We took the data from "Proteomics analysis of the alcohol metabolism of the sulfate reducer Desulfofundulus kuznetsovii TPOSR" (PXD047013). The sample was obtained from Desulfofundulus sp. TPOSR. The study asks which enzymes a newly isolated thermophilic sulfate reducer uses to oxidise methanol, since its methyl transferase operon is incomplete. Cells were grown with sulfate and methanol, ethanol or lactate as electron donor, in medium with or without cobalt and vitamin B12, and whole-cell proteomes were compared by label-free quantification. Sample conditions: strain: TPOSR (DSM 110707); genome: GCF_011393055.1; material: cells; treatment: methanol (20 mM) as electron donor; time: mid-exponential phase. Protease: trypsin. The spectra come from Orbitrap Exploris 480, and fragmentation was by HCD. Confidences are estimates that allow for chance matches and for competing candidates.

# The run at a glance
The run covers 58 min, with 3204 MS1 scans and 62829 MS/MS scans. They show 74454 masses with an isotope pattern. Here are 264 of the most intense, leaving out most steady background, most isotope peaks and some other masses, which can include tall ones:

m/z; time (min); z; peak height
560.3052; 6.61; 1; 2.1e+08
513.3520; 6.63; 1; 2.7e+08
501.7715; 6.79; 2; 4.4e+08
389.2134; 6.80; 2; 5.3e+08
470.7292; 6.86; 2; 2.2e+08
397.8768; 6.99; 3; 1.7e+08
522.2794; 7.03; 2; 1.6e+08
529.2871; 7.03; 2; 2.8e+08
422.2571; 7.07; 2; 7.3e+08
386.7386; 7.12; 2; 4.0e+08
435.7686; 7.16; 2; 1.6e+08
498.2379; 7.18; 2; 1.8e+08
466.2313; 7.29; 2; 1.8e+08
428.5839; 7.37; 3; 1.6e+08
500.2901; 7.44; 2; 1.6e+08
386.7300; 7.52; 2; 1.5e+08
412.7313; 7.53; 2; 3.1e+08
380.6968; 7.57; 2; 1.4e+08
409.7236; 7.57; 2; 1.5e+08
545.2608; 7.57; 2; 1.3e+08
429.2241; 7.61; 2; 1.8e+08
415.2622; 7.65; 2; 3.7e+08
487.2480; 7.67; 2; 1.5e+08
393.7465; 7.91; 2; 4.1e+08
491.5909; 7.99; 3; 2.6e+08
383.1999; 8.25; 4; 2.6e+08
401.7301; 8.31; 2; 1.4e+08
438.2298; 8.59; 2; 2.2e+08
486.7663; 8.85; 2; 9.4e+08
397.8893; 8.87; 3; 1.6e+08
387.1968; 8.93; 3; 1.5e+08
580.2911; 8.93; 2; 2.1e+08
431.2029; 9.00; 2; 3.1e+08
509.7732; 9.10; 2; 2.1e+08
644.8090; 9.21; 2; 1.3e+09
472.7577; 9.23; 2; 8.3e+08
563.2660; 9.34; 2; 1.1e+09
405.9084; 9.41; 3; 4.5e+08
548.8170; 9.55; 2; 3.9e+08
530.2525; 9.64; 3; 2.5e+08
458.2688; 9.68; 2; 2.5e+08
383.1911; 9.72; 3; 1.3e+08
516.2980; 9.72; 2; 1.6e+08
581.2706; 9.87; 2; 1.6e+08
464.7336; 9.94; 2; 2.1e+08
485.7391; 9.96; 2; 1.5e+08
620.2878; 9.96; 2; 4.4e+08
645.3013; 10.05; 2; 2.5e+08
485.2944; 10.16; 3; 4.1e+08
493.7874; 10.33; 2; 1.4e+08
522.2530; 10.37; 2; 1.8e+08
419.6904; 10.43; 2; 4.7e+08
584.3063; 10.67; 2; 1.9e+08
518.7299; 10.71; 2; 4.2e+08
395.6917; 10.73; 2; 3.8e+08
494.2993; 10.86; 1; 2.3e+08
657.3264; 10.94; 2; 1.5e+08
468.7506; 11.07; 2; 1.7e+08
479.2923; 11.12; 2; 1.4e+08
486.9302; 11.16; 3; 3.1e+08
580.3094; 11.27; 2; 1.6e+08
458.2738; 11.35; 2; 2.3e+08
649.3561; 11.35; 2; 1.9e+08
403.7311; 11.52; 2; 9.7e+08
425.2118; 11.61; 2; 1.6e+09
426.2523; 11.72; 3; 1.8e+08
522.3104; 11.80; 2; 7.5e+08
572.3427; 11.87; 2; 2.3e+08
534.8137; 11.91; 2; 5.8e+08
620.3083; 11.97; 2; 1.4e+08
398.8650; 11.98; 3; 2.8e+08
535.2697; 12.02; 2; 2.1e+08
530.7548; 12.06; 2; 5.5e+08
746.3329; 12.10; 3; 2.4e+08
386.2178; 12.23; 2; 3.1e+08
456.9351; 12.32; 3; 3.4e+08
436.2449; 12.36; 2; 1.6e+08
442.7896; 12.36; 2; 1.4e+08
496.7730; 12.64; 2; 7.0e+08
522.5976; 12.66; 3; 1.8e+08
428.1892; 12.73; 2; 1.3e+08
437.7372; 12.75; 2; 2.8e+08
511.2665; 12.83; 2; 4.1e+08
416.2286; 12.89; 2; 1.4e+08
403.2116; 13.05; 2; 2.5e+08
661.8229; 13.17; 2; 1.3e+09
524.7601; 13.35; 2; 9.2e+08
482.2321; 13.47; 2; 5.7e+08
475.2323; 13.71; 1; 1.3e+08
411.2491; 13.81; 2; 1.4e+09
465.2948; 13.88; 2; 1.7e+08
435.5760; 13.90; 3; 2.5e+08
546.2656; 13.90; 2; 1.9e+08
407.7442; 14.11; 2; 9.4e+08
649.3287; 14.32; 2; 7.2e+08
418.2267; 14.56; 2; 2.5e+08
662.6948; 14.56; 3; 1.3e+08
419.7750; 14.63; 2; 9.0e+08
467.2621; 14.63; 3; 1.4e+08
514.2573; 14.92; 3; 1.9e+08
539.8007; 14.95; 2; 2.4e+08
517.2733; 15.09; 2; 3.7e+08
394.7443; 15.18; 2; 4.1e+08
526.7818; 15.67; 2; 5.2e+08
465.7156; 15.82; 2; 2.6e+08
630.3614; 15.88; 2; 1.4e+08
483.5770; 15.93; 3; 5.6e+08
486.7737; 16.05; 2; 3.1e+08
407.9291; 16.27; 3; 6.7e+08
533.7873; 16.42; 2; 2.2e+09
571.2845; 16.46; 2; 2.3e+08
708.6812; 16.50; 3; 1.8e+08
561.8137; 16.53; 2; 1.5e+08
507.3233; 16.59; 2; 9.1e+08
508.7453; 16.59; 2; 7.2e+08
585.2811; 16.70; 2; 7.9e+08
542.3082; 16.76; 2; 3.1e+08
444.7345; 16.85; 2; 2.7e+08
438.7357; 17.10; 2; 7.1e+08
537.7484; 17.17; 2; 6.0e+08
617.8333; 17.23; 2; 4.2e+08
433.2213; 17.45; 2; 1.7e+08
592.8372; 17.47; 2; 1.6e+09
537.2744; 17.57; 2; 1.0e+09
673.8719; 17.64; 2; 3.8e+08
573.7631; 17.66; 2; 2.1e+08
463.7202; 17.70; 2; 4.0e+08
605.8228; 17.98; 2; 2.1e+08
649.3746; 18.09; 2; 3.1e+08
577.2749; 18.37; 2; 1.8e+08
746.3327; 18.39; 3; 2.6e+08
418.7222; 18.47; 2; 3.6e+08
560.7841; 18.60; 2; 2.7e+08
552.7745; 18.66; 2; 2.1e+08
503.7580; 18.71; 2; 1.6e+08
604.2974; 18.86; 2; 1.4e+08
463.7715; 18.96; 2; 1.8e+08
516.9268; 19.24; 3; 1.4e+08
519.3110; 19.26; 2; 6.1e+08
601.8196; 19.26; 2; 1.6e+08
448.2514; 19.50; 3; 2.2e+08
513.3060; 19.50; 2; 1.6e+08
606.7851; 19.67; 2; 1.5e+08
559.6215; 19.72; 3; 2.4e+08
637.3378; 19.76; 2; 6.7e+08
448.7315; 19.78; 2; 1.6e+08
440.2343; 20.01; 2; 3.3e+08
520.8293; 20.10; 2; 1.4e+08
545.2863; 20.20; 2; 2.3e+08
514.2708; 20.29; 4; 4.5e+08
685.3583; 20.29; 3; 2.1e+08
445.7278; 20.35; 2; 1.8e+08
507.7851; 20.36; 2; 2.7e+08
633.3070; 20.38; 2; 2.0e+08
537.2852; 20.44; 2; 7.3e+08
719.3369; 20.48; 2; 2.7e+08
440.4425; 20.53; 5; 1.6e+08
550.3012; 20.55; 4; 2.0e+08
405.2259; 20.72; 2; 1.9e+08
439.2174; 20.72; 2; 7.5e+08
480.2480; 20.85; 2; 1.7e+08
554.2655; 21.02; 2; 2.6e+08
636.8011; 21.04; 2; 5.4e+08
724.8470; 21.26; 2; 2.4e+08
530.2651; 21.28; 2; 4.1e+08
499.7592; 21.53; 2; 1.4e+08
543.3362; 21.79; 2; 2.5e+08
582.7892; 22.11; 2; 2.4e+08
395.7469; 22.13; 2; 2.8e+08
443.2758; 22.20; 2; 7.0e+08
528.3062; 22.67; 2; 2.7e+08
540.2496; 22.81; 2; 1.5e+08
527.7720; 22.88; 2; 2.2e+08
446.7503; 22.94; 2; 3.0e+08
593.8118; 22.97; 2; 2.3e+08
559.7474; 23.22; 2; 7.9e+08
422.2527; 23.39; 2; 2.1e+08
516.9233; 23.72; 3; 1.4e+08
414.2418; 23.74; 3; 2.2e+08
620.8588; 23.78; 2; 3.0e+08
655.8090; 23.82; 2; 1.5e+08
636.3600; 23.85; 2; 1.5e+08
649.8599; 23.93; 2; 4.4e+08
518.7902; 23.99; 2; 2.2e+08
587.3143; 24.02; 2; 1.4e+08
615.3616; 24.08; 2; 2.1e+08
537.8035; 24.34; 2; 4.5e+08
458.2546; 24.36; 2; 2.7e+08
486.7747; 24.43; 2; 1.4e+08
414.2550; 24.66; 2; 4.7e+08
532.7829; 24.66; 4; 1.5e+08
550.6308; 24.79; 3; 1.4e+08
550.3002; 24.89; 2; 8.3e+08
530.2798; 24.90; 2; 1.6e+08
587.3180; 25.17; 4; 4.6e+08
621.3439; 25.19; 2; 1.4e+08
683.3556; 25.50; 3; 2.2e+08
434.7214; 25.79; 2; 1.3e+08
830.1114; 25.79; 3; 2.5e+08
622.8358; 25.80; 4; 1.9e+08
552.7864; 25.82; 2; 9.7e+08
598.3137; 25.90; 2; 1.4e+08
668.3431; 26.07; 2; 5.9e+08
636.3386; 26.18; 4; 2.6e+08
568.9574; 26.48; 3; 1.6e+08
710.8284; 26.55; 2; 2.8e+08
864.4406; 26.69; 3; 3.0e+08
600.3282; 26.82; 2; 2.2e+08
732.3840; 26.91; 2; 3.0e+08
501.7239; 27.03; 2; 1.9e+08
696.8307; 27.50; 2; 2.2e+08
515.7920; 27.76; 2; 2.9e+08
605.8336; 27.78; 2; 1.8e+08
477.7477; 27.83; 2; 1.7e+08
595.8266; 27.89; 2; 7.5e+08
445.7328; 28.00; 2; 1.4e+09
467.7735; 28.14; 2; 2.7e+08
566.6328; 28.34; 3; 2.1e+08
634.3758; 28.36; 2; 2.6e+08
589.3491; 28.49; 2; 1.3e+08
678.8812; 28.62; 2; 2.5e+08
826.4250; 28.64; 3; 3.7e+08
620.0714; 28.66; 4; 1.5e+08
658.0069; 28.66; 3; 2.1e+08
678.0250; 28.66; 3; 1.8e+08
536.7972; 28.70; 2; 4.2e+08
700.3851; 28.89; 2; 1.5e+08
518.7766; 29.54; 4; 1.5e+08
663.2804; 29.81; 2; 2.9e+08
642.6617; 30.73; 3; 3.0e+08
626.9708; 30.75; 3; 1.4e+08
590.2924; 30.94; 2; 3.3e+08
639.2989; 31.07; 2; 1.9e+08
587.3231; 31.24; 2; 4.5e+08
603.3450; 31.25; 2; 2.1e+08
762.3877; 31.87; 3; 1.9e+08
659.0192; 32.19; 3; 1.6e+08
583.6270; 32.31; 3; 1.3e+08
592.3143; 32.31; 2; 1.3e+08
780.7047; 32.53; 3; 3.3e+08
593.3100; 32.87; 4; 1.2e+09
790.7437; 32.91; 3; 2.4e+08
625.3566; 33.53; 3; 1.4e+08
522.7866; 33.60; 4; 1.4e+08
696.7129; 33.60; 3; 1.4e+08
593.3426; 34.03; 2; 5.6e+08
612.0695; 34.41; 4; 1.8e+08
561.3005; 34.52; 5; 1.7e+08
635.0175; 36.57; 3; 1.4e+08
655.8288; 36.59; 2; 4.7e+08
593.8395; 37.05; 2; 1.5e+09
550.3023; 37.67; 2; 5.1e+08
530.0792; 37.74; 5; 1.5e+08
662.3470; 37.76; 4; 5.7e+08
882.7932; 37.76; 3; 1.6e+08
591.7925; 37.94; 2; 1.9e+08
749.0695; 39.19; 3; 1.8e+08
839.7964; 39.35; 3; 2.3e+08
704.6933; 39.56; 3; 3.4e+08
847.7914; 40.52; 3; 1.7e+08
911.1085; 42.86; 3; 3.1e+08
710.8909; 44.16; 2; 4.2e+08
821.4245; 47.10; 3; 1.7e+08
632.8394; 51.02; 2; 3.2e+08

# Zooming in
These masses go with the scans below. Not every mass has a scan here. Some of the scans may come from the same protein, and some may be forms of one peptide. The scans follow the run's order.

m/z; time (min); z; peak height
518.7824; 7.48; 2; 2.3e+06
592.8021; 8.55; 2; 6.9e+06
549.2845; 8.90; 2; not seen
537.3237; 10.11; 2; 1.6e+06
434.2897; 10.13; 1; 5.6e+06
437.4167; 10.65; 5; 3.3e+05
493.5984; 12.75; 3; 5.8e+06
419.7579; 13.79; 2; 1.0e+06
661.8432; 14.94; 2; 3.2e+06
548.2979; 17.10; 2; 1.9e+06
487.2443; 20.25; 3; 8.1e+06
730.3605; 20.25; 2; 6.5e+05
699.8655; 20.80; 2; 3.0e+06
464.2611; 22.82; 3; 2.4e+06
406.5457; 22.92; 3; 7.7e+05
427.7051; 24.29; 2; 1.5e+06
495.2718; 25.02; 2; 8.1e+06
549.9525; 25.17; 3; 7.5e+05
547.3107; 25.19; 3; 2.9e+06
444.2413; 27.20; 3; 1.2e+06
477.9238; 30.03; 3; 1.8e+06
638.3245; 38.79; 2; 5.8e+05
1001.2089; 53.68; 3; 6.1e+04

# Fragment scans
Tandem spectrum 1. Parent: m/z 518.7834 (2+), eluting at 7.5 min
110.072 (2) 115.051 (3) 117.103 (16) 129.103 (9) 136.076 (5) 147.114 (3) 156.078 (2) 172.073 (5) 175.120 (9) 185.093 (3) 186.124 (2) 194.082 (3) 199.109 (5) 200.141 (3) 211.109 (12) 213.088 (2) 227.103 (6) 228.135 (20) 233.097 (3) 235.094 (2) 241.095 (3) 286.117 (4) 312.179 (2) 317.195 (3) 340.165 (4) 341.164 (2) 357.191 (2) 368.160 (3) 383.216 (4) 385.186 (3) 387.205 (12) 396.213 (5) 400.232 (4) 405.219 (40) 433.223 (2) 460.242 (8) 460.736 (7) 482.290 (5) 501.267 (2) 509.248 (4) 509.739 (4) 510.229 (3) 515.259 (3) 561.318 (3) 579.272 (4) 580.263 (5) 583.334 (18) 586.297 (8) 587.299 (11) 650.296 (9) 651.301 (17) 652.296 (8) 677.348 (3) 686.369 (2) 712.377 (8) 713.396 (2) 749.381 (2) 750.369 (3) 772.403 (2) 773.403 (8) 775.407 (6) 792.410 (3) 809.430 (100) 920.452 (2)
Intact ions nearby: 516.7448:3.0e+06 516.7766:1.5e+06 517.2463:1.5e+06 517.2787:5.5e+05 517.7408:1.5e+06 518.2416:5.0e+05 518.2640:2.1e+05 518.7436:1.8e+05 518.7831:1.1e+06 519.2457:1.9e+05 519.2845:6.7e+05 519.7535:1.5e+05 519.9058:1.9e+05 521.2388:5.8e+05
Top candidate: VQPETVAHR [almost certain]
Source protein: Putative regulatory protein SAMN02745219_00477 (SAMN02745219_00477, A0A1M6BQF0, Desulfofundulus thermosubterraneus)
Fragment annotation: y1 +R (175.120) | y2 +H (312.179) | y3 +A (383.216) | y4 +V (482.290) | y5 +T (583.334) | y6 +E (712.377) | y7 +P (809.430) | y7++ (405.219) | b2 +VQ (228.135) | y7-NH3 (792.410) | y7-H2O++ (396.213) | y8-H2O++ (460.242) | y8-NH3++ (460.736) | b2-NH3 (211.109) | a2 (200.141) | internal PE-CO (199.109) | internal PE (227.103) | Imm-H (110.072)

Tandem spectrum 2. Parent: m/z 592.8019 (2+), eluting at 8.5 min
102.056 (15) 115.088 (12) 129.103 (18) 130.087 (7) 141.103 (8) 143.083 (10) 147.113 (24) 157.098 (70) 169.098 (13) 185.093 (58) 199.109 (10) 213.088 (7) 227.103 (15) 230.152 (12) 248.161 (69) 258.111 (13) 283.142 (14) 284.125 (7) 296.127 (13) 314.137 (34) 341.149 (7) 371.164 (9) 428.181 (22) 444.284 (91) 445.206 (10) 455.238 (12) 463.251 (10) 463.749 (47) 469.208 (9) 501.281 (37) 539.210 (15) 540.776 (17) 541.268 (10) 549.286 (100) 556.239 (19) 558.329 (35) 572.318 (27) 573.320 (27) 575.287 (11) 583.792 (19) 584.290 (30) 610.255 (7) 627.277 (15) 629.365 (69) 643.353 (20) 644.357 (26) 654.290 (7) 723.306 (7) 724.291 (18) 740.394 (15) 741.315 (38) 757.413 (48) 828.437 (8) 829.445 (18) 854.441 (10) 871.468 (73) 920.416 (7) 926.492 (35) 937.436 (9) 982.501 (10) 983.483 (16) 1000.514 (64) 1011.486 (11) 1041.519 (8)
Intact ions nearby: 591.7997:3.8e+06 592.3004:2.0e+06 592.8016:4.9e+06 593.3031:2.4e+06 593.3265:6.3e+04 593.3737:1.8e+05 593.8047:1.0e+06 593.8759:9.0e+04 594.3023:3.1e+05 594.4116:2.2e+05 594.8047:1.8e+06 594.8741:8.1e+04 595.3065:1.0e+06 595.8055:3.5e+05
Top candidate: SPENQANPVTK [almost certain]
Source protein: FecR family protein (SAMN02745219_00178, A0A1M6AKB5, Desulfofundulus thermosubterraneus)
Fragment annotation: y1 +K (147.113) | y2 +T (248.161) | y4 +PV (444.284) | y5 +N (558.329) | y6 +A (629.365) | y8 +NQ (871.468) | y9 +E (1000.514) | y10++ +P (549.286) | b2 +SP (185.093) | b3 +E (314.137) | b4 +N (428.181) | b5 +Q (556.239) | b6 +A (627.277) | b7 +N (741.315) | b9 +PV (937.436) | y1-H2O (129.103) | y1-NH3 (130.087) | y2-H2O (230.152) | y7-NH3 (740.394) | y8-NH3 (854.441) | y9-H2O (982.501) | y9-NH3 (983.483) | y10-NH3++ (540.776) | b3-H2O (296.127) | b5-NH3 (539.210) | b6-NH3 (610.255) | b7-H2O (723.306) | b7-NH3 (724.291) | b9-NH3 (920.416) | a2 (157.098) | p-H2O++ (583.792) | p-NH3++ (584.290) | internal PE-CO (199.109) | internal PE (227.103) | internal ANP (283.142) | internal PEN (341.149) | internal PENQ (469.208) | internal PENQAN (654.290) | Imm-E (102.056)

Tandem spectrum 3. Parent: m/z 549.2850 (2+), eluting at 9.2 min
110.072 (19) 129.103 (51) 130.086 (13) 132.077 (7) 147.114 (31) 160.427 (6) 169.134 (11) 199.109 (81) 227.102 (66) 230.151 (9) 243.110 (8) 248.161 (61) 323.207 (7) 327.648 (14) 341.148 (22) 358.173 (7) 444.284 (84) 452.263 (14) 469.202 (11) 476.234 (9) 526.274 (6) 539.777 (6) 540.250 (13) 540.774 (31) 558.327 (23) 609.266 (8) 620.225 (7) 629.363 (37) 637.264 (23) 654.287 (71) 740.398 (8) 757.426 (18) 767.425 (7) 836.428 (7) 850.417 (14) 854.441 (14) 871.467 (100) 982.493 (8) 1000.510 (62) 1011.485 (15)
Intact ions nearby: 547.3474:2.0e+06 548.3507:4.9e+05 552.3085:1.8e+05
Against scan 2, this peptide measures about 87.03 Da lighter. Recurring here: scan 2's y1, y2, y4, y5, y6, y8 and y9. Shifted by that mass: scan 2's b3 to 227.102 (b2 here), b4 to 341.148 (b3 here), b5 to 469.202 (b4 here), b6 to 540.250 (b5 here), b7 to 654.287 (b6 here).
Top candidate: PENQANPVTK [almost certain]
Source protein: FecR family protein (SAMN02745219_00178, A0A1M6AKB5, Desulfofundulus thermosubterraneus)
Fragment annotation: y1 +K (147.114) | y2 +T (248.161) | y4 +PV (444.284) | y5 +N (558.327) | y6 +A (629.363) | y7 +Q (757.426) | y8 +N (871.467) | y9 +E (1000.510) | b2 +PE (227.102) | b3 +N (341.148) | b4 +Q (469.202) | b5 +A (540.250) | b6 +N (654.287) | b8 +PV (850.417) | y1-H2O (129.103) | y1-NH3 (130.086) | y2-H2O (230.151) | y7-NH3 (740.398) | y8-NH3 (854.441) | y9-H2O (982.493) | b6-NH3 (637.264) | a2 (199.109) | p-NH3++ (540.774) | internal NQ (243.110)

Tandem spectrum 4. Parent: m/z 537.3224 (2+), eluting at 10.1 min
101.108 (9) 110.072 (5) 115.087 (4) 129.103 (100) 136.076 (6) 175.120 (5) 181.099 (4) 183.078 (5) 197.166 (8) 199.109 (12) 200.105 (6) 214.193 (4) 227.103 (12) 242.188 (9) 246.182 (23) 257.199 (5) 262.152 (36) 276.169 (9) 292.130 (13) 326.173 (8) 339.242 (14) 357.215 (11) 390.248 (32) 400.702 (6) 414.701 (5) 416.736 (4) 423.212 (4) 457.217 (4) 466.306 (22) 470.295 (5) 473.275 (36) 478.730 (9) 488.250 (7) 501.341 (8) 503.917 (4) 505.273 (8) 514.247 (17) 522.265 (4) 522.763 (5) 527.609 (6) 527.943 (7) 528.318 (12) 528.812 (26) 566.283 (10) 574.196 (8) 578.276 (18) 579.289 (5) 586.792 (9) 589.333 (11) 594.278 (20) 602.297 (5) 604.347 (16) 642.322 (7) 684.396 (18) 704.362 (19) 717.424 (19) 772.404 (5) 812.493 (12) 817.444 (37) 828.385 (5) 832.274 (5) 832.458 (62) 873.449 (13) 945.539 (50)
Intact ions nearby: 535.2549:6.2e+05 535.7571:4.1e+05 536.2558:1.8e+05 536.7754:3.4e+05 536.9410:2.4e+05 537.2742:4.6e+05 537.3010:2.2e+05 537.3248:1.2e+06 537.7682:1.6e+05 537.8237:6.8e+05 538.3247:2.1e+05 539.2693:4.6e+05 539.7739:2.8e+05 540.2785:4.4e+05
Top candidate: KLDIVDSRK [almost certain]
Source protein: Metalloregulator ArsR/SmtB family transcription factor (GFC01_06885, A0A6N7IPL0, Desulfofundulus thermobenzoicus)
Fragment annotation: y3 +SRK (390.248) | y4 +D (505.273) | y5 +V (604.347) | y6 +I (717.424) | y7 +D (832.458) | y7++ (416.736) | y8 +L (945.539) | y8++ (473.275) | b2 +KL (242.188) | b3 +D (357.215) | b4 +I (470.295) | b6 +VD (684.396) | y1-H2O (129.103) | y4-NH3 (488.250) | a1 (101.108) | a2 (214.193) | p-H2O++ (528.318) | p-NH3++ (528.812)

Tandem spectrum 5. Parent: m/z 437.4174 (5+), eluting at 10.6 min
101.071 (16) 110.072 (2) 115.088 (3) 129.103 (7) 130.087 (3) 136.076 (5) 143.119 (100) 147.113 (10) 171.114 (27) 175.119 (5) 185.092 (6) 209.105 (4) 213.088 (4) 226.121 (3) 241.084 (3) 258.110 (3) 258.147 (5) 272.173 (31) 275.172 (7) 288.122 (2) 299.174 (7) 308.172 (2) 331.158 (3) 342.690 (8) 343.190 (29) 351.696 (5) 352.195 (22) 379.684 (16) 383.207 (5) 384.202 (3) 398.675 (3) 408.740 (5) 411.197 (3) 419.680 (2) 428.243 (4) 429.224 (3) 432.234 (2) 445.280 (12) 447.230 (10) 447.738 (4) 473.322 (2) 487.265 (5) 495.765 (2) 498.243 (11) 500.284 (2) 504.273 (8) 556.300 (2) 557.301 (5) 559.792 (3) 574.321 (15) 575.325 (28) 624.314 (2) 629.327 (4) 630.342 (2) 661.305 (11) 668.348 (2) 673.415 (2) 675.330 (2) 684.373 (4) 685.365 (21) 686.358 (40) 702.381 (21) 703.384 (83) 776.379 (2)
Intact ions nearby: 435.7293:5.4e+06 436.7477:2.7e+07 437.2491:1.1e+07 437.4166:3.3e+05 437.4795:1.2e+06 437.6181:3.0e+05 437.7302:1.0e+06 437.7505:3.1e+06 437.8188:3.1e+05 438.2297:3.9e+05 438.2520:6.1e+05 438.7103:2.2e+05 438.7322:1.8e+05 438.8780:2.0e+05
Top candidate: unassigned

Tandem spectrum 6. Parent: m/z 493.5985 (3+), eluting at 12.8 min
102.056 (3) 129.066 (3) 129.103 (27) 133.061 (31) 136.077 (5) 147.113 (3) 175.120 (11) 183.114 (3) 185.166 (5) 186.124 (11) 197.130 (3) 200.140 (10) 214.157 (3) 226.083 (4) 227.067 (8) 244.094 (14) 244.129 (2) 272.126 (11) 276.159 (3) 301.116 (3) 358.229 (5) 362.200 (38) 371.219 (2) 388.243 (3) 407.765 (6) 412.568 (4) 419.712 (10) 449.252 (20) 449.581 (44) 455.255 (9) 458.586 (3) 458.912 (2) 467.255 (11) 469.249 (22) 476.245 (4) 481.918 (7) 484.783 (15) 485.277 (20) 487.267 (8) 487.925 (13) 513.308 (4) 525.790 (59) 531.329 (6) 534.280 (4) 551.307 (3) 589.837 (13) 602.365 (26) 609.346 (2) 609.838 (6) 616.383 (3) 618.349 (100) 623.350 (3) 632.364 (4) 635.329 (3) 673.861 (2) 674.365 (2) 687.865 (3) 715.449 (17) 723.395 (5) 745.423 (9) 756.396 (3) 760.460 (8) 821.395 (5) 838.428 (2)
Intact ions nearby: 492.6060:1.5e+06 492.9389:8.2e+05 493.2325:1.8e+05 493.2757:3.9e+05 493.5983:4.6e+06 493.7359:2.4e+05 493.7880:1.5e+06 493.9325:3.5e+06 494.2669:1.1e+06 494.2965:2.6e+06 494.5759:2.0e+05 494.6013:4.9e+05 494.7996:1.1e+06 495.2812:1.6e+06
Top candidate: DQGKLVDATYGRR [almost certain]
Source protein: Putative regulatory protein SAMN02745219_00477 (SAMN02745219_00477, A0A1M6BQF0, Desulfofundulus thermosubterraneus)
Fragment annotation: y1 +R (175.120) | y3 +GR (388.243) | y4 +Y (551.307) | y4++ (276.159) | y6 +AT (723.395) | y6++ (362.200) | y7 +D (838.428) | y7++ (419.712) | y8++ +V (469.249) | y9++ +L (525.790) | y10++ +K (589.837) | y11++ +G (618.349) | y11+++ (412.568) | y12+++ +Q (455.255) | b2 +DQ (244.094) | b3 +G (301.116) | b7 (756.396) | y3-NH3 (371.219) | y4-NH3 (534.280) | y5-NH3 (635.329) | y7-NH3 (821.395) | y11-H2O++ (609.346) | y11-NH3++ (609.838) | y12-NH3++ (673.861) | b2-H2O (226.083) | b2-NH3 (227.067) | b6-H2O (623.350) | p-NH3+++ (487.925) | internal GK (186.124) | Imm-Y (136.077) | y12-NH3++ M+1 (674.365)

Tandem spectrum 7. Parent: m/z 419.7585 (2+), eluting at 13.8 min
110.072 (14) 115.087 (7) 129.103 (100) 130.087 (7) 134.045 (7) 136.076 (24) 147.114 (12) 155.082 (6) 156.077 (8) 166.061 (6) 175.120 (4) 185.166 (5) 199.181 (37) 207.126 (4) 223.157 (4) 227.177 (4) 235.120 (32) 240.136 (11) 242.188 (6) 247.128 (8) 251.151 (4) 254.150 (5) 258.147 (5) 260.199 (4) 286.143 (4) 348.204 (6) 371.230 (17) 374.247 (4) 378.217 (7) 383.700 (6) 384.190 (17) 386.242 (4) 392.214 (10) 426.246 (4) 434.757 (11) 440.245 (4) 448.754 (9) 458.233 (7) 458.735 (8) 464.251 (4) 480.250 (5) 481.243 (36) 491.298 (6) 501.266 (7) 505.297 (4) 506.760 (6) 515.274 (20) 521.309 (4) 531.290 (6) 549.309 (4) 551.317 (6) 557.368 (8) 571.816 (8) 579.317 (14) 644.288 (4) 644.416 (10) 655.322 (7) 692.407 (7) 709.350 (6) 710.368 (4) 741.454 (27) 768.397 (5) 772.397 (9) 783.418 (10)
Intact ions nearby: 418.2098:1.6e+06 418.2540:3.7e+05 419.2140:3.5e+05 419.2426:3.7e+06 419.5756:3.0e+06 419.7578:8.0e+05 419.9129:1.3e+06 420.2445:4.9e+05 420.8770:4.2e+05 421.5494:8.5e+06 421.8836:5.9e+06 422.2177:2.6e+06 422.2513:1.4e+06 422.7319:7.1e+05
Top candidate: PPSPTVIK [almost certain]
Source protein: Fatty-acyl-CoA synthase (SAMN02745219_02795, A0A1M6K6N0, Desulfofundulus thermosubterraneus)
Fragment annotation: y1 +K (147.114) | y2 +I (260.199) | y5 +PTV (557.368) | y7 +PS (741.454) | y7++ (371.230) | b5 (480.250) | b6 +V (579.317) | b7 +I (692.407) | y1-H2O (129.103) | y1-NH3 (130.087) | y2-H2O (242.188) | a3 (254.150)

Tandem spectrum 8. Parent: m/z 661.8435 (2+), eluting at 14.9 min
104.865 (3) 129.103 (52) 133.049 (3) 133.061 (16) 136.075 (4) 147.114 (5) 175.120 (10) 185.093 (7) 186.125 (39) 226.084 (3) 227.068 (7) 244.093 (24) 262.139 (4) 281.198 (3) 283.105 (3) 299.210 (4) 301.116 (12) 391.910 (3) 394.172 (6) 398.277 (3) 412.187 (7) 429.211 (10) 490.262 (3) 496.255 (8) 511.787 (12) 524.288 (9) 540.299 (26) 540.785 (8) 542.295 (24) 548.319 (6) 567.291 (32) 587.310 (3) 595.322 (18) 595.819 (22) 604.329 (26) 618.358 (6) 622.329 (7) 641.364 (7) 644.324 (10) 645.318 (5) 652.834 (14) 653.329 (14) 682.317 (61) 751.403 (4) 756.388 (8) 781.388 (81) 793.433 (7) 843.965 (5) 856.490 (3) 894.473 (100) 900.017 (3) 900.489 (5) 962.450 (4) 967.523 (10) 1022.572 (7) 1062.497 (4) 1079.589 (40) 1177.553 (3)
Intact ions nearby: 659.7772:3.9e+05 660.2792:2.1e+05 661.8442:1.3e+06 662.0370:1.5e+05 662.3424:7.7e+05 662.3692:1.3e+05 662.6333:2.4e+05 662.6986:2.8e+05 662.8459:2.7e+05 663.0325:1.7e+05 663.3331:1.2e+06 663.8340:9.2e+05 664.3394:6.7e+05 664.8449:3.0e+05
Against scan 6, this peptide measures about 156.10 Da lighter. Recurring here: that scan's b2, b3, b7 and y1. Shifted by that mass, divided by the ion's charge: that scan's y6 to 567.291 (y5 here), y7 to 682.317 (y6 here), y10++ to 511.787 (y9++ here), y11++ to 540.299 (y10++ here).
Top candidate: DQGKLVDATYGR [almost certain]
Source protein: Putative regulatory protein SAMN02745219_00477 (SAMN02745219_00477, A0A1M6BQF0, Desulfofundulus thermosubterraneus)
Fragment annotation: y1 +R (175.120) | y4 +TYG (496.255) | y5 +A (567.291) | y6 +D (682.317) | y7 +V (781.388) | y8 +L (894.473) | y9 +K (1022.572) | y9++ (511.787) | y10 +G (1079.589) | y10++ (540.299) | y11++ +Q (604.329) | b2 +DQ (244.093) | b3 +G (301.116) | b4 +K (429.211) | b5 +L (542.295) | b6 +V (641.364) | b7 +D (756.388) | y11-H2O++ (595.322) | y11-NH3++ (595.819) | b2-H2O (226.084) | b2-NH3 (227.068) | b3-H2O (283.105) | b4-NH3 (412.187) | b5-H2O (524.288) | p-H2O++ (652.834) | p-NH3++ (653.329) | internal GK (186.125) | internal GKL (299.210) | internal GKLV (398.277) | Imm-Y (136.075)

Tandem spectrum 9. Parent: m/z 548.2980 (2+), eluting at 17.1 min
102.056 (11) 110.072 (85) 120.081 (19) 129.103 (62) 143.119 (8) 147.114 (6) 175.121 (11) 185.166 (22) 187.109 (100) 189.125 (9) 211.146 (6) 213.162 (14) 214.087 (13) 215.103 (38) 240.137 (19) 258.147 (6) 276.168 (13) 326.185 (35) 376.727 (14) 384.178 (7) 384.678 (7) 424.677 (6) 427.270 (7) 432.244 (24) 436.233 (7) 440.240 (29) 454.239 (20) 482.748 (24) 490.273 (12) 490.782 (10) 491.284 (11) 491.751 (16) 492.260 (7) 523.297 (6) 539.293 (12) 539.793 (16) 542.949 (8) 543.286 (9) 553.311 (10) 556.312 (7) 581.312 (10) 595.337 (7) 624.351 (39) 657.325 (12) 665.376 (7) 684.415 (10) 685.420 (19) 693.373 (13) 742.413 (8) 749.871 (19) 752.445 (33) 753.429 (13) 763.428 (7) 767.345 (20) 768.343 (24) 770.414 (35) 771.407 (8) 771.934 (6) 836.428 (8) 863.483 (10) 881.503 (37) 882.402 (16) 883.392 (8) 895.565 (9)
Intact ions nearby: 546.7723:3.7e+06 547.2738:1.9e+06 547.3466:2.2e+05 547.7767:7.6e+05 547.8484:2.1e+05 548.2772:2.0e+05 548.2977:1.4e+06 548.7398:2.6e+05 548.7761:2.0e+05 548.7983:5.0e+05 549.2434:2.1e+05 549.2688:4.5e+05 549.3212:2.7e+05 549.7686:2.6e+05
Top candidate: DVEKANLHGL [almost certain]
Source protein: tRNA nucleotidyltransferase (CCA-adding enzyme) (SAMN02745219_01993, A0A1M6HEQ0, Desulfofundulus thermosubterraneus)
Fragment annotation: y2 +GL (189.125) | y3 +H (326.185) | y5 +NL (553.311) | y6 +A (624.351) | y7 +K (752.445) | y7++ (376.727) | y8 +E (881.503) | y9++ +V (490.782) | b2 +DV (215.103) | b5 +EKA (543.286) | b6 +N (657.325) | b7 +L (770.414) | b8++ +H (454.239) | b9++ +G (482.748) | y8-H2O (863.483) | y8-H2O++ (432.244) | a2 (187.109) | a7 (742.413) | p-H2O++ (539.293) | internal EK-H2O (240.137) | internal EK (258.147) | internal KANL (427.270) | internal ANLH (436.233) | Imm-E (102.056) | Imm-H (110.072) | y9++ M+1 (491.284) | p-H2O++ M+1 (539.793)

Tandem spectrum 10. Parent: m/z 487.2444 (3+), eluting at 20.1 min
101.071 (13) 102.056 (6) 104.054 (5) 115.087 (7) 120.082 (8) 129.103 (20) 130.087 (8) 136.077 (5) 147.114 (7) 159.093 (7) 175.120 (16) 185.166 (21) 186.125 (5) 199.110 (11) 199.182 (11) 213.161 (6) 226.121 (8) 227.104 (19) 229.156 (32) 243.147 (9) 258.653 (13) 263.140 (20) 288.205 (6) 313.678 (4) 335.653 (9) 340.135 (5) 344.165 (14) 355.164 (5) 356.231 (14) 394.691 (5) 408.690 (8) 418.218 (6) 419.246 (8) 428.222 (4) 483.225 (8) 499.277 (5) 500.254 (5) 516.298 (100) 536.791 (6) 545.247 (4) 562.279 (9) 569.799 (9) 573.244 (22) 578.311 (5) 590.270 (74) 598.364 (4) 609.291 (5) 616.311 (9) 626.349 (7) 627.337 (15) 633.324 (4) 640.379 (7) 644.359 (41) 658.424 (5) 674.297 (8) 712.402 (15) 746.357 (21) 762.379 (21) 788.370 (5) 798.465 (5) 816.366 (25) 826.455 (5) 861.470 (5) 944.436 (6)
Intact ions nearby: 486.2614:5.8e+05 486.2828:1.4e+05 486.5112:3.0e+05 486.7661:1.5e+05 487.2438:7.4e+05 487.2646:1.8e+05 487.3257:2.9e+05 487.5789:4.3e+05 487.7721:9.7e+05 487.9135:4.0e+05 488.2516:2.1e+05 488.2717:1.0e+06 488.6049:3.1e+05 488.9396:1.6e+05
Top candidate: GDRFNPEQPMLR [almost certain]
Source protein: FecR family protein (SAMN02745219_00178, A0A1M6AKB5, Desulfofundulus thermosubterraneus)
Fragment annotation: y1 +R (175.120) | y2 +L (288.205) | y3 +M (419.246) | y4 +P (516.298) | y4++ (258.653) | y5 +Q (644.359) | b5 (590.270) | b6++ +P (344.165) | b7 +E (816.366) | b7++ (408.690) | b8 +Q (944.436) | y4-NH3 (499.277) | y5-NH3 (627.337) | b5-NH3 (573.244) | b6-NH3++ (335.653) | a5 (562.279) | a7 (788.370) | internal PE-CO (199.110) | internal QP (226.121) | internal PE (227.104) | internal PEQ (355.164) | Imm-Q (101.071) | Imm-E (102.056) | Imm-M (104.054) | Imm-F (120.082)

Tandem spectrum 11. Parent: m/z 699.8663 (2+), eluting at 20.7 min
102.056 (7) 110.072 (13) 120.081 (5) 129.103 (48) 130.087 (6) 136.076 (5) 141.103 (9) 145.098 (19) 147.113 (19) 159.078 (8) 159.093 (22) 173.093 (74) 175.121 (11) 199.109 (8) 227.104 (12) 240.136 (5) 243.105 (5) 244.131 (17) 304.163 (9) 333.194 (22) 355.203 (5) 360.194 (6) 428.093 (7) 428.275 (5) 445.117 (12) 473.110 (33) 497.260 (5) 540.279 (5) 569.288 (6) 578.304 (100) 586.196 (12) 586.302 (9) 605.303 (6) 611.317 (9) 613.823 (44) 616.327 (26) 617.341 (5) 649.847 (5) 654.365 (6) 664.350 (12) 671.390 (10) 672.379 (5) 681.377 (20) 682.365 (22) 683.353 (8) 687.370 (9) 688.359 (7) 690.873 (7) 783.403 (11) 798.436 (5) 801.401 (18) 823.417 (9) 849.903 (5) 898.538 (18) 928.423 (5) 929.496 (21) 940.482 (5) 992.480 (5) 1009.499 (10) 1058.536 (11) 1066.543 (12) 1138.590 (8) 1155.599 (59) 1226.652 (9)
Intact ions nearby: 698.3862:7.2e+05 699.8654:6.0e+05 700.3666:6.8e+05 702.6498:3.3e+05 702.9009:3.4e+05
Top candidate: TAAPEKNAPWWK [almost certain]
Source protein: FecR family protein (SAMN02745219_00178, A0A1M6AKB5, Desulfofundulus thermosubterraneus)
Fragment annotation: y1 +K (147.113) | y2 +W (333.194) | y4 +PW (616.327) | y5 +A (687.370) | y6 +N (801.401) | y7 +K (929.496) | y9 +PE (1155.599) | y9++ (578.304) | y10++ +A (613.823) | b2 +TA (173.093) | b3 +A (244.131) | b8 (783.403) | b10 +PW (1066.543) | y1-H2O (129.103) | y1-NH3 (130.087) | y10-NH3++ (605.303) | a2 (145.098) | internal PE-CO (199.109) | internal PE (227.104) | internal AAP (240.136) | internal PEKNA (540.279) | Imm-E (102.056) | Imm-W (159.093)

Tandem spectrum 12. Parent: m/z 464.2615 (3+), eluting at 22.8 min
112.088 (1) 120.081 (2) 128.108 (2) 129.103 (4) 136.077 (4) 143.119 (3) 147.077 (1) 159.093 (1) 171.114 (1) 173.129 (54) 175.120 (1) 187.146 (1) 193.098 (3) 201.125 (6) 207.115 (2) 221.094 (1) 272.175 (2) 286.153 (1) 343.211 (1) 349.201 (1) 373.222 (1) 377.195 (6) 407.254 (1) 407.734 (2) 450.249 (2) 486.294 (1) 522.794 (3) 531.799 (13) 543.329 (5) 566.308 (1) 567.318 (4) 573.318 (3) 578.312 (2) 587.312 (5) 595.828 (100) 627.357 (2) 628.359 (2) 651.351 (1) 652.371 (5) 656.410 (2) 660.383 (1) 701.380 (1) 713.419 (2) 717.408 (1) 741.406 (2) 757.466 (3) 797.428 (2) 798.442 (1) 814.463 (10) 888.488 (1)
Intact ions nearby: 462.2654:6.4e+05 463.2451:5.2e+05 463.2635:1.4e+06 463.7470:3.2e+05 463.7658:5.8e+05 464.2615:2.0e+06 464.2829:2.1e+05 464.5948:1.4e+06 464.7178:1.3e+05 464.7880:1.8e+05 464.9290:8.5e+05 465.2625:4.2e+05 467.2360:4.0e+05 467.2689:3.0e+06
Top candidate: SLGYRPGPIFRQ [almost certain]
Source protein: tRNA nucleotidyltransferase (CCA-adding enzyme) (SAMN02745219_01993, A0A1M6HEQ0, Desulfofundulus thermosubterraneus)
Fragment annotation: y1 +Q (147.077) | y3 +FR (450.249) | y5 +PI (660.383) | y6 +G (717.408) | y7 +P (814.463) | y7++ (407.734) | y9++ +YR (567.318) | y10++ +G (595.828) | y11++ +L (652.371) | b2 +SL (201.125) | y2-NH3 (286.153) | y7-NH3 (797.428) | y10-NH3++ (587.312) | a2 (173.129) | internal LG-CO (143.119) | internal LG (171.114) | internal GY-CO (193.098) | internal GY (221.094) | internal GYR (377.195) | Imm-R-NH3 (112.088) | Imm-F (120.081) | Imm-Y (136.077)

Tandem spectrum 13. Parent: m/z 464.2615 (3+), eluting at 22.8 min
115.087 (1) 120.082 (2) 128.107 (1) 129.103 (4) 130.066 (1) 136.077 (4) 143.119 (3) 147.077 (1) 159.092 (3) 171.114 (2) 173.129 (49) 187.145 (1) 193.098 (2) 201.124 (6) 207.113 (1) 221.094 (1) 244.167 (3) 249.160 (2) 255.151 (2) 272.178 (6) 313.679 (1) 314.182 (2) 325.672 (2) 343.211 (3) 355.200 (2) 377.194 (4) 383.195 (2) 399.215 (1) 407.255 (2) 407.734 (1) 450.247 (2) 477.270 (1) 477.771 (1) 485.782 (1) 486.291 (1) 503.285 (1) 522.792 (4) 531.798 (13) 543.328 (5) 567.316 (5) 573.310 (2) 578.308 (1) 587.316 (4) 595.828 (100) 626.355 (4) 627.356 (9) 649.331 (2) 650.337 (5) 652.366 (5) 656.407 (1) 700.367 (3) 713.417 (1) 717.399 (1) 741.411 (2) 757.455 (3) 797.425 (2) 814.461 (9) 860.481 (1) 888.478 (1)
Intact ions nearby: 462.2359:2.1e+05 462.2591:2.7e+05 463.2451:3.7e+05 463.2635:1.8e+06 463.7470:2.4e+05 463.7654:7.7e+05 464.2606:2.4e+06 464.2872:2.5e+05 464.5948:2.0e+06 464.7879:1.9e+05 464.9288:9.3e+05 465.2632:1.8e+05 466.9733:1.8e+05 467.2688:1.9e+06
Same precursor as scan 12 and at about the same time. Recurring here: scan 12's y1, y3, y6, y7, y7++, y9++, y10++ and y11++.
Top candidate: SLGYRPGPIFRQ [almost certain]
Source protein: tRNA nucleotidyltransferase (CCA-adding enzyme) (SAMN02745219_01993, A0A1M6HEQ0, Desulfofundulus thermosubterraneus)
Fragment annotation: y1 +Q (147.077) | y3 +FR (450.247) | y6 +GPI (717.399) | y7 +P (814.461) | y7++ (407.734) | y8++ +R (485.782) | y9++ +Y (567.316) | y10++ +G (595.828) | y11++ +L (652.366) | b2 +SL (201.124) | y7-NH3 (797.425) | y7-NH3++ (399.215) | y8-NH3++ (477.270) | y10-NH3++ (587.316) | a2 (173.129) | internal LG-CO (143.119) | internal LG (171.114) | internal GY-CO (193.098) | internal GY (221.094) | internal GYR (377.194) | Imm-F (120.082) | Imm-Y (136.077) | y8-NH3++ M+1 (477.771)

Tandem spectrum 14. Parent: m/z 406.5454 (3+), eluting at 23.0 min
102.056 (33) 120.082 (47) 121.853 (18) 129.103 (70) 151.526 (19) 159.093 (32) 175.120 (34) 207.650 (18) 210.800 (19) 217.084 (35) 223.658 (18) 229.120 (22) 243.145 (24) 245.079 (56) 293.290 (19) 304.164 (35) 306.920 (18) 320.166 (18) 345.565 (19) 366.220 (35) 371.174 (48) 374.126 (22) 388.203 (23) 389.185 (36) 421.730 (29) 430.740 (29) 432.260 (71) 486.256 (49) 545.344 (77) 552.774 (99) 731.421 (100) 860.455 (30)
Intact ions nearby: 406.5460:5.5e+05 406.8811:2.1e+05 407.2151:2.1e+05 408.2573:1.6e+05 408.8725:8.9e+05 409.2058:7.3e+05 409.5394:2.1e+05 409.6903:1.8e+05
Top candidate: LDEEWLKER [almost certain]
Source protein: tRNA nucleotidyltransferase (CCA-adding enzyme) (SAMN02745219_01993, A0A1M6HEQ0, Desulfofundulus thermosubterraneus)
Fragment annotation: y1 +R (175.120) | y2 +E (304.164) | y3 +K (432.260) | y4 +L (545.344) | y5 +W (731.421) | y5++ (366.220) | y6++ +E (430.740) | y8++ +DE (552.774) | b2 +LD (229.120) | y6-H2O++ (421.730) | y7-H2O++ (486.256) | internal DE-CO (217.084) | internal DE (245.079) | Imm-E (102.056) | Imm-W (159.093)

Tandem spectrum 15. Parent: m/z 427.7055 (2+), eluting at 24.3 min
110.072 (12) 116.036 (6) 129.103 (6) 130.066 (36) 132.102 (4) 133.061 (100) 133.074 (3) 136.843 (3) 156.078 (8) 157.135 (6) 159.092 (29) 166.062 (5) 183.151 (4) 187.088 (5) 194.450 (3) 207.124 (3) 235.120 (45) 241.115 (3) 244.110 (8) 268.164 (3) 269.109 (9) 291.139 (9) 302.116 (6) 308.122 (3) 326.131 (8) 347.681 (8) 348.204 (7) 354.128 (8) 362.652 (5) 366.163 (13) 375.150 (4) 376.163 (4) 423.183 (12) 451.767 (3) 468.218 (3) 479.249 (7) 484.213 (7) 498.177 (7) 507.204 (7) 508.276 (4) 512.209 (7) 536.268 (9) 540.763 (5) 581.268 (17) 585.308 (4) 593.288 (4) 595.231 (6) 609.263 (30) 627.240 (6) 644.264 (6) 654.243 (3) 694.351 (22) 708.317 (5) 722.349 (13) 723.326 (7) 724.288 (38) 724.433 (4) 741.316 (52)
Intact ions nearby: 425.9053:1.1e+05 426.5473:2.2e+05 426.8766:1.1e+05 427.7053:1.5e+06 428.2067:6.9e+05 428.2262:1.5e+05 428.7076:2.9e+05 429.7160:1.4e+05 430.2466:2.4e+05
Top candidate: IPHMGWN [almost certain]
Source protein: Imidazole glycerol phosphate synthase subunit HisH (hisH, A0A1M6IUJ3, Desulfofundulus thermosubterraneus)
Fragment annotation: y1 +N (133.061) | y3 +GW (376.163) | y4 +M (507.204) | y5 +H (644.264) | y6 +P (741.316) | b3 +IPH (348.204) | b4 +M (479.249) | b5 +G (536.268) | b6 +W (722.349) | y1-NH3 (116.036) | y2-NH3 (302.116) | y5-NH3 (627.240) | y6-NH3 (724.288) | y6-NH3++ (362.652) | a2 (183.151) | a5 (508.276) | a6 (694.351) | internal PH-CO (207.124) | internal PH (235.120) | internal HM-CO (241.115) | internal GW (244.110) | internal HM (269.109) | internal HMG (326.131) | internal PHM (366.163) | internal MGW (375.150) | internal PHMG (423.183) | internal HMGW (512.209) | internal PHMGW (609.263) | Imm-H (110.072) | Imm-W (159.092)

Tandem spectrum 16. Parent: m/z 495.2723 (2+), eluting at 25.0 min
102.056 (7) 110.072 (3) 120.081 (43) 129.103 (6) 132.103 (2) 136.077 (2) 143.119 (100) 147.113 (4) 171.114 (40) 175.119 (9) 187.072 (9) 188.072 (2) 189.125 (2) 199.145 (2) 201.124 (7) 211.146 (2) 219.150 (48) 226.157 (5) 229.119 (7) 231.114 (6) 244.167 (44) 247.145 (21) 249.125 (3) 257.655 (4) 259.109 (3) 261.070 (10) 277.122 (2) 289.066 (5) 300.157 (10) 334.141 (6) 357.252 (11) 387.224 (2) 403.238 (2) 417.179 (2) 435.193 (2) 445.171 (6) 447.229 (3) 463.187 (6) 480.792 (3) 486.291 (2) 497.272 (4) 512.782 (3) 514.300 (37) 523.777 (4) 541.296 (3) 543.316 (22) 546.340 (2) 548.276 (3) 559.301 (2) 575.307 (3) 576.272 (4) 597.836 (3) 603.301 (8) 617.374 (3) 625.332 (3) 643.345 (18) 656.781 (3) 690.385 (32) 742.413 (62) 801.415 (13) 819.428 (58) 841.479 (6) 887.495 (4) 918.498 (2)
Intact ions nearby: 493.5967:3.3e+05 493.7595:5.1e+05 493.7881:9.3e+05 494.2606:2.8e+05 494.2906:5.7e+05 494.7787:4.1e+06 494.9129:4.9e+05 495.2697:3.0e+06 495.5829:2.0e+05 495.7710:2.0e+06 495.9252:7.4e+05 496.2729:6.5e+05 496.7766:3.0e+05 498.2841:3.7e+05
Top candidate: AVEFGELPK [almost certain]
Source protein: Fatty-acyl-CoA synthase (SAMN02745219_02795, A0A1M6K6N0, Desulfofundulus thermosubterraneus)
Fragment annotation: y1 +K (147.113) | y2 +P (244.167) | y3 +L (357.252) | y4 +E (486.291) | y5 +G (543.316) | y6 +F (690.385) | y7 +E (819.428) | y8 +V (918.498) | b2 +AV (171.114) | b3 +E (300.157) | b4 +F (447.229) | y1-H2O (129.103) | y2-H2O (226.157) | y7-H2O (801.415) | a2 (143.119) | internal GE (187.072) | internal VE-CO (201.124) | internal LP (211.146) | internal VE (229.119) | internal EF-CO (249.125) | internal EF-H2O (259.109) | internal EF (277.122) | internal EFG (334.141) | internal EFGE (463.187) | Imm-E (102.056) | Imm-F (120.081)

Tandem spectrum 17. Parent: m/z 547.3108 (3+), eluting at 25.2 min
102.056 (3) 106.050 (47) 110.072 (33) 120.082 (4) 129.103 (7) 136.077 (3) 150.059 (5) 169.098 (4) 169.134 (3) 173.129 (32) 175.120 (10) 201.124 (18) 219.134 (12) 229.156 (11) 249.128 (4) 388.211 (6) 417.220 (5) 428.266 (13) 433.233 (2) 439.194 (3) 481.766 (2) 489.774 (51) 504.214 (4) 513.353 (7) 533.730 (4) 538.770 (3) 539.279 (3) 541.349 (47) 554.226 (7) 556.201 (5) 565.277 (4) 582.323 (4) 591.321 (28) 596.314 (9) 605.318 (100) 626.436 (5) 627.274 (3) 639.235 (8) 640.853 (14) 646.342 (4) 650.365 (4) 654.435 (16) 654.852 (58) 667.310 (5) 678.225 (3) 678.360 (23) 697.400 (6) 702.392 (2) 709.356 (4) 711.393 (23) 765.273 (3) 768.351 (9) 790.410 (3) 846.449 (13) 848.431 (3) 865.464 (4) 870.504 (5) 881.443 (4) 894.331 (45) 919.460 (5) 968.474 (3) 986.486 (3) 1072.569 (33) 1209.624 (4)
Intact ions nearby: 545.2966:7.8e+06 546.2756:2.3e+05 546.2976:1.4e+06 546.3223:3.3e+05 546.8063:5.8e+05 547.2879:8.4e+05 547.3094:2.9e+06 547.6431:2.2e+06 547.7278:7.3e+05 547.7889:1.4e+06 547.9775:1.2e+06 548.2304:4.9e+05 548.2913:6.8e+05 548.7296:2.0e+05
Top candidate: TRAVIITDSDHVILS [almost certain]
Source protein: Putative regulatory protein SAMN02745219_00477 (SAMN02745219_00477, A0A1M6BQF0, Desulfofundulus thermosubterraneus)
Fragment annotation: y1 +S (106.050) | y2 +L (219.134) | y9 (986.486) | b4 (428.266) | b5 +I (541.349) | b6 +I (654.435) | b8 +TD (870.504) | b10 +SD (1072.569) | b11 +H (1209.624) | b11++ (605.318) | b12++ +V (654.852) | b13++ +I (711.393) | y2-H2O (201.124) | y9-H2O (968.474) | b11-H2O++ (596.314) | b12-NH3++ (646.342) | b13-H2O++ (702.392) | a5 (513.353) | a6 (626.436) | internal SDHV (439.194) | Imm-H (110.072)

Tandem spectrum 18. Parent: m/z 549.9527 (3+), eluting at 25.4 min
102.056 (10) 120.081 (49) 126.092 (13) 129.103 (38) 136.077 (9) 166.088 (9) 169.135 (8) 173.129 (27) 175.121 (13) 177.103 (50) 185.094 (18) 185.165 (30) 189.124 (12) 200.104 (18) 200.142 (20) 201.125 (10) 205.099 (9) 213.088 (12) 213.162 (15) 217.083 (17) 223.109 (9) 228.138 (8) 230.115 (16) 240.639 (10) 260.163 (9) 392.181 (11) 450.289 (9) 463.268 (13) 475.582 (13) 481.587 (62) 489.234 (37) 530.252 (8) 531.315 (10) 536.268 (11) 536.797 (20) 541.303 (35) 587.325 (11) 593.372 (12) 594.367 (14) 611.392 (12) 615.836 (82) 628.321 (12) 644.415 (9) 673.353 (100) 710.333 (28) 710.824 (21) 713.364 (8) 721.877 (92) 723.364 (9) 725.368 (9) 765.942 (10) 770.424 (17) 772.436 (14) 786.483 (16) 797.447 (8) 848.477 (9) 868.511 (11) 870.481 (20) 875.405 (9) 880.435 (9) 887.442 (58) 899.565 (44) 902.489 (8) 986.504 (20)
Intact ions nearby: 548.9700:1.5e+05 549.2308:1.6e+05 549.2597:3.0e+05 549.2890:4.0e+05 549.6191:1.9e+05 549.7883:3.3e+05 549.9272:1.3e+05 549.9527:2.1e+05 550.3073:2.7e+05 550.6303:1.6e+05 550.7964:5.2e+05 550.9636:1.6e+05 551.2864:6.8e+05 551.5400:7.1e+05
Top candidate: GFPDGTFGPERPLTR at M+1 [almost certain]
Source protein: FecR family protein (SAMN02745219_00178, A0A1M6AKB5, Desulfofundulus thermosubterraneus)
Fragment annotation: y1 +R (175.121) | y7 (868.511) | y8++ +G (463.268) | y9++ +F (536.797) | y10++ +T (587.325) | y11++ +G (615.836) | y12++ +D (673.353) | y13++ +P (721.877) | y13+++ (481.587) | b2 +GF (205.099) | y13-NH3++ (713.364) | a2 (177.103) | Imm-E (102.056) | Imm-F (120.081)

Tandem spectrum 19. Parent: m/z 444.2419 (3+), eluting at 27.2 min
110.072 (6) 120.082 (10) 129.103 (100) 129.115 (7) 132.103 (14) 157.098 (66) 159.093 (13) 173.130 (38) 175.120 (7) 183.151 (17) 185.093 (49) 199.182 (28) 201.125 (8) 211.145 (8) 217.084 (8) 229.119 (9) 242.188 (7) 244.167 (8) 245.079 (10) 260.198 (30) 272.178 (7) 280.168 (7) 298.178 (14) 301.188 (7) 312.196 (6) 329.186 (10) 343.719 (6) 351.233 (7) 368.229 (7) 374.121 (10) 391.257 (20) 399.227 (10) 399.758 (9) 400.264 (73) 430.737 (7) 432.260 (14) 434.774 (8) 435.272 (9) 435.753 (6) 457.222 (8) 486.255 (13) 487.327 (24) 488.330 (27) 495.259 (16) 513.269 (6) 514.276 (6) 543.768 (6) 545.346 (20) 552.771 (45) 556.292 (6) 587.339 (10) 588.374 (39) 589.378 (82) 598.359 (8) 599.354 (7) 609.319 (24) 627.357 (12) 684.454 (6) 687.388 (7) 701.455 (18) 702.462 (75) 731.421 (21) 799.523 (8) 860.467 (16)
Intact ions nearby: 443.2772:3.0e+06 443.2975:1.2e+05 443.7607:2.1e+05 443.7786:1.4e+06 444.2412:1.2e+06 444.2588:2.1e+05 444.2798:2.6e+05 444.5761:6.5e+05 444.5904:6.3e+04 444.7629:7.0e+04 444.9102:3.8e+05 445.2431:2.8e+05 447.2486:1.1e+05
Relative to scan 14, the neutral mass is about 113.09 Da heavier. The peaks in common include that scan's y1, y3, y4, y5, y6++ and y8++.
Top candidate: LLDEEWLKER [almost certain]
Source protein: tRNA nucleotidyltransferase (CCA-adding enzyme) (SAMN02745219_01993, A0A1M6HEQ0, Desulfofundulus thermosubterraneus)
Fragment annotation: y1 +R (175.120) | y3 +KE (432.260) | y4 +L (545.346) | y5 +W (731.421) | y6 +E (860.467) | y6++ (430.737) | y7++ +E (495.259) | y8++ +D (552.771) | y9++ +L (609.319) | b8++ (514.276) | y7-H2O++ (486.255) | y8-H2O++ (543.768) | a2 (199.182) | Imm-R (129.115) | Imm-W (159.093)

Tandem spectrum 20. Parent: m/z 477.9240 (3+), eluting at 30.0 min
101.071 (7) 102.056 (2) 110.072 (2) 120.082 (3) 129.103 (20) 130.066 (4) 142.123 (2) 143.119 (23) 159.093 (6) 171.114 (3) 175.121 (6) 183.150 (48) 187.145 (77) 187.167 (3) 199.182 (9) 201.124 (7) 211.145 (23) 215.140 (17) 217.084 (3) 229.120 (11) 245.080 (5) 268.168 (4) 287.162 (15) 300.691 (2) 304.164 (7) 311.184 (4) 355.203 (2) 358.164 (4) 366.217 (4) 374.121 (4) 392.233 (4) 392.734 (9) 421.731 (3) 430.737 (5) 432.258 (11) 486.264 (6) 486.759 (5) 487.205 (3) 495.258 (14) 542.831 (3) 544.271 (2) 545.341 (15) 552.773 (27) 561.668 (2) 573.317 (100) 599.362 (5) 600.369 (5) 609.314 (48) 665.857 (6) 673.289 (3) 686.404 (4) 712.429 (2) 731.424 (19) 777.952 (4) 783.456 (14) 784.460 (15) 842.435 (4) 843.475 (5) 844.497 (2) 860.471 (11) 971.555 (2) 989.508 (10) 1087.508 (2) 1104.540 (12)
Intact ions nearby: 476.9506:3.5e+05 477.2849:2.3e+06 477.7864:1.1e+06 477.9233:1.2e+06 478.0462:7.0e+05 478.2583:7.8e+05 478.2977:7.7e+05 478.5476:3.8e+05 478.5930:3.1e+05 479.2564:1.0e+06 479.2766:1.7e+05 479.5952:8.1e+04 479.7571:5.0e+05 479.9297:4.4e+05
Compared with scan 19, the neutral mass is about 101.05 Da heavier. Shared peaks include scan 19's y3, y4, y5, y6, y6++, y7++, y8++ and y9++.
Top candidate: TLLDEEWLKER [almost certain]
Source protein: tRNA nucleotidyltransferase (CCA-adding enzyme) (SAMN02745219_01993, A0A1M6HEQ0, Desulfofundulus thermosubterraneus)
Fragment annotation: y1 +R (175.121) | y2 +E (304.164) | y3 +K (432.258) | y4 +L (545.341) | y5 +W (731.424) | y5++ (366.217) | y6 +E (860.471) | y6++ (430.737) | y7 +E (989.508) | y7++ (495.258) | y8 +D (1104.540) | y8++ (552.773) | y9++ +L (609.314) | y10++ +L (665.857) | b2 +TL (215.140) | y6-H2O++ (421.731) | y8-NH3 (1087.508) | a2 (187.145) | internal LD-CO (201.124) | internal DE-CO (217.084) | internal LD (229.120) | internal DE (245.080) | internal LDE (358.164) | internal DEE (374.121) | internal LDEE (487.205) | Imm-E (102.056) | Imm-W (159.093)

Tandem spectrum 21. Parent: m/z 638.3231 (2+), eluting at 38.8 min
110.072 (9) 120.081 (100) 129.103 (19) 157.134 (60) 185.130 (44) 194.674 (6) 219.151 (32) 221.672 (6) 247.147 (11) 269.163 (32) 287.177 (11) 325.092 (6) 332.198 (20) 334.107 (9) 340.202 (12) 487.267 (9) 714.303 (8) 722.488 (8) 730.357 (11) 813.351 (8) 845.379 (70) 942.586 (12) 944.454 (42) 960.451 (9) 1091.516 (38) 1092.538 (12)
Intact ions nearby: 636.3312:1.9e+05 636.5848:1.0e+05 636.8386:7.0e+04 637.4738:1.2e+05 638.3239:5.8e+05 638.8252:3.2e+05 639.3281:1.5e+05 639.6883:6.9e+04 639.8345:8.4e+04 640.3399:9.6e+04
Top candidate: ALFVDNEFAHL [almost certain]
Source protein: Fatty-acyl-CoA synthase (SAMN02745219_02795, A0A1M6K6N0, Desulfofundulus thermosubterraneus)
Fragment annotation: y2 +HL (269.163) | y3 +A (340.202) | y4 +F (487.267) | y6 +NE (730.357) | y7 +D (845.379) | y8 +V (944.454) | y9 +F (1091.516) | b2 +AL (185.130) | b3 +F (332.198) | a2 (157.134) | internal FV-CO (219.151) | internal FV (247.147) | Imm-H (110.072) | Imm-F (120.081)

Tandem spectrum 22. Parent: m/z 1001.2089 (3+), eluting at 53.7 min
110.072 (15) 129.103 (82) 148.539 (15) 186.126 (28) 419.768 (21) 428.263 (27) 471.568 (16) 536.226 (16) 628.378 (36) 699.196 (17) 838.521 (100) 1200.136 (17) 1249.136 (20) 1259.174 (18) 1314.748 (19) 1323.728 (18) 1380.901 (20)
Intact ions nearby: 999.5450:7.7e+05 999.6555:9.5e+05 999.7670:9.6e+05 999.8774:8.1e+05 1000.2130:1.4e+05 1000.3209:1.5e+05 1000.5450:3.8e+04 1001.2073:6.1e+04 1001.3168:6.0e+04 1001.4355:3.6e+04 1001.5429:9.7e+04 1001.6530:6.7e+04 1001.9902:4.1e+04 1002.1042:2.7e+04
Top candidate: no peptide assigned

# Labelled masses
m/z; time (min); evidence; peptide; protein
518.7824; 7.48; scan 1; VQPETVAHR; Putative regulatory protein SAMN02745219_00477 (A0A1M6BQF0)
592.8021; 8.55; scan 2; SPENQANPVTK; FecR family protein (A0A1M6AKB5)
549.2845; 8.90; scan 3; PENQANPVTK; FecR family protein (A0A1M6AKB5)
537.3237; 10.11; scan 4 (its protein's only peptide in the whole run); KLDIVDSRK; Metalloregulator ArsR/SmtB family transcription factor (A0A6N7IPL0) (rests on one peptide)
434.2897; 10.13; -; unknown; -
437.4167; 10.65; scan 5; unknown; -
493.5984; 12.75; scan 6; DQGKLVDATYGRR; Putative regulatory protein SAMN02745219_00477 (A0A1M6BQF0)
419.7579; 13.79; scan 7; PPSPTVIK; Fatty-acyl-CoA synthase (A0A1M6K6N0)
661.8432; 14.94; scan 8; DQGKLVDATYGR; Putative regulatory protein SAMN02745219_00477 (A0A1M6BQF0)
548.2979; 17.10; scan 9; DVEKANLHGL; tRNA nucleotidyltransferase (CCA-adding enzyme) (A0A1M6HEQ0)
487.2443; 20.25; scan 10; GDRFNPEQPMLR; FecR family protein (A0A1M6AKB5)
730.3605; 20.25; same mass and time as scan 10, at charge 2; GDRFNPEQPMLR; FecR family protein (A0A1M6AKB5)
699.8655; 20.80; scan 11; TAAPEKNAPWWK; FecR family protein (A0A1M6AKB5)
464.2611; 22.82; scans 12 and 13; SLGYRPGPIFRQ; tRNA nucleotidyltransferase (CCA-adding enzyme) (A0A1M6HEQ0)
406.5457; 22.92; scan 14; LDEEWLKER; tRNA nucleotidyltransferase (CCA-adding enzyme) (A0A1M6HEQ0)
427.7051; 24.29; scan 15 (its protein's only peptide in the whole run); IPHMGWN; hisH (rests on one peptide)
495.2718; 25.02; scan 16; AVEFGELPK; Fatty-acyl-CoA synthase (A0A1M6K6N0)
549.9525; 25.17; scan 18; GFPDGTFGPERPLTR at M+1; FecR family protein (A0A1M6AKB5)
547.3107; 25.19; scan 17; TRAVIITDSDHVILS; Putative regulatory protein SAMN02745219_00477 (A0A1M6BQF0)
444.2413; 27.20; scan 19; LLDEEWLKER; tRNA nucleotidyltransferase (CCA-adding enzyme) (A0A1M6HEQ0)
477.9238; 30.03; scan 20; TLLDEEWLKER; tRNA nucleotidyltransferase (CCA-adding enzyme) (A0A1M6HEQ0)
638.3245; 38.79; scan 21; ALFVDNEFAHL; Fatty-acyl-CoA synthase (A0A1M6K6N0)
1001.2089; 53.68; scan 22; unknown; -

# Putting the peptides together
- Scans 1, 6, 8 and 17: 4 peptides of Putative regulatory protein SAMN02745219_00477 (SAMN02745219_00477, A0A1M6BQF0, Desulfofundulus thermosubterraneus). These scans cover residues 39-66 and 68-76 of its 93 residues.
- Scans 2, 3, 10, 11 and 18: 5 peptides of FecR family protein (SAMN02745219_00178, A0A1M6AKB5, Desulfofundulus thermosubterraneus). These scans cover residues 32-42, 72-86, 196-207 and 365-376 of its 886 residues.
- Scans 7, 16 and 21: 3 peptides of Fatty-acyl-CoA synthase (SAMN02745219_02795, A0A1M6K6N0, Desulfofundulus thermosubterraneus). These scans cover residues 111-121, 297-304 and 504-512 of its 536 residues.
- Scans 9, 12, 13, 14, 19 and 20: 5 peptides of tRNA nucleotidyltransferase (CCA-adding enzyme) (SAMN02745219_01993, A0A1M6HEQ0, Desulfofundulus thermosubterraneus). These scans cover residues 358-367, 797-807 and 829-840 of its 878 residues.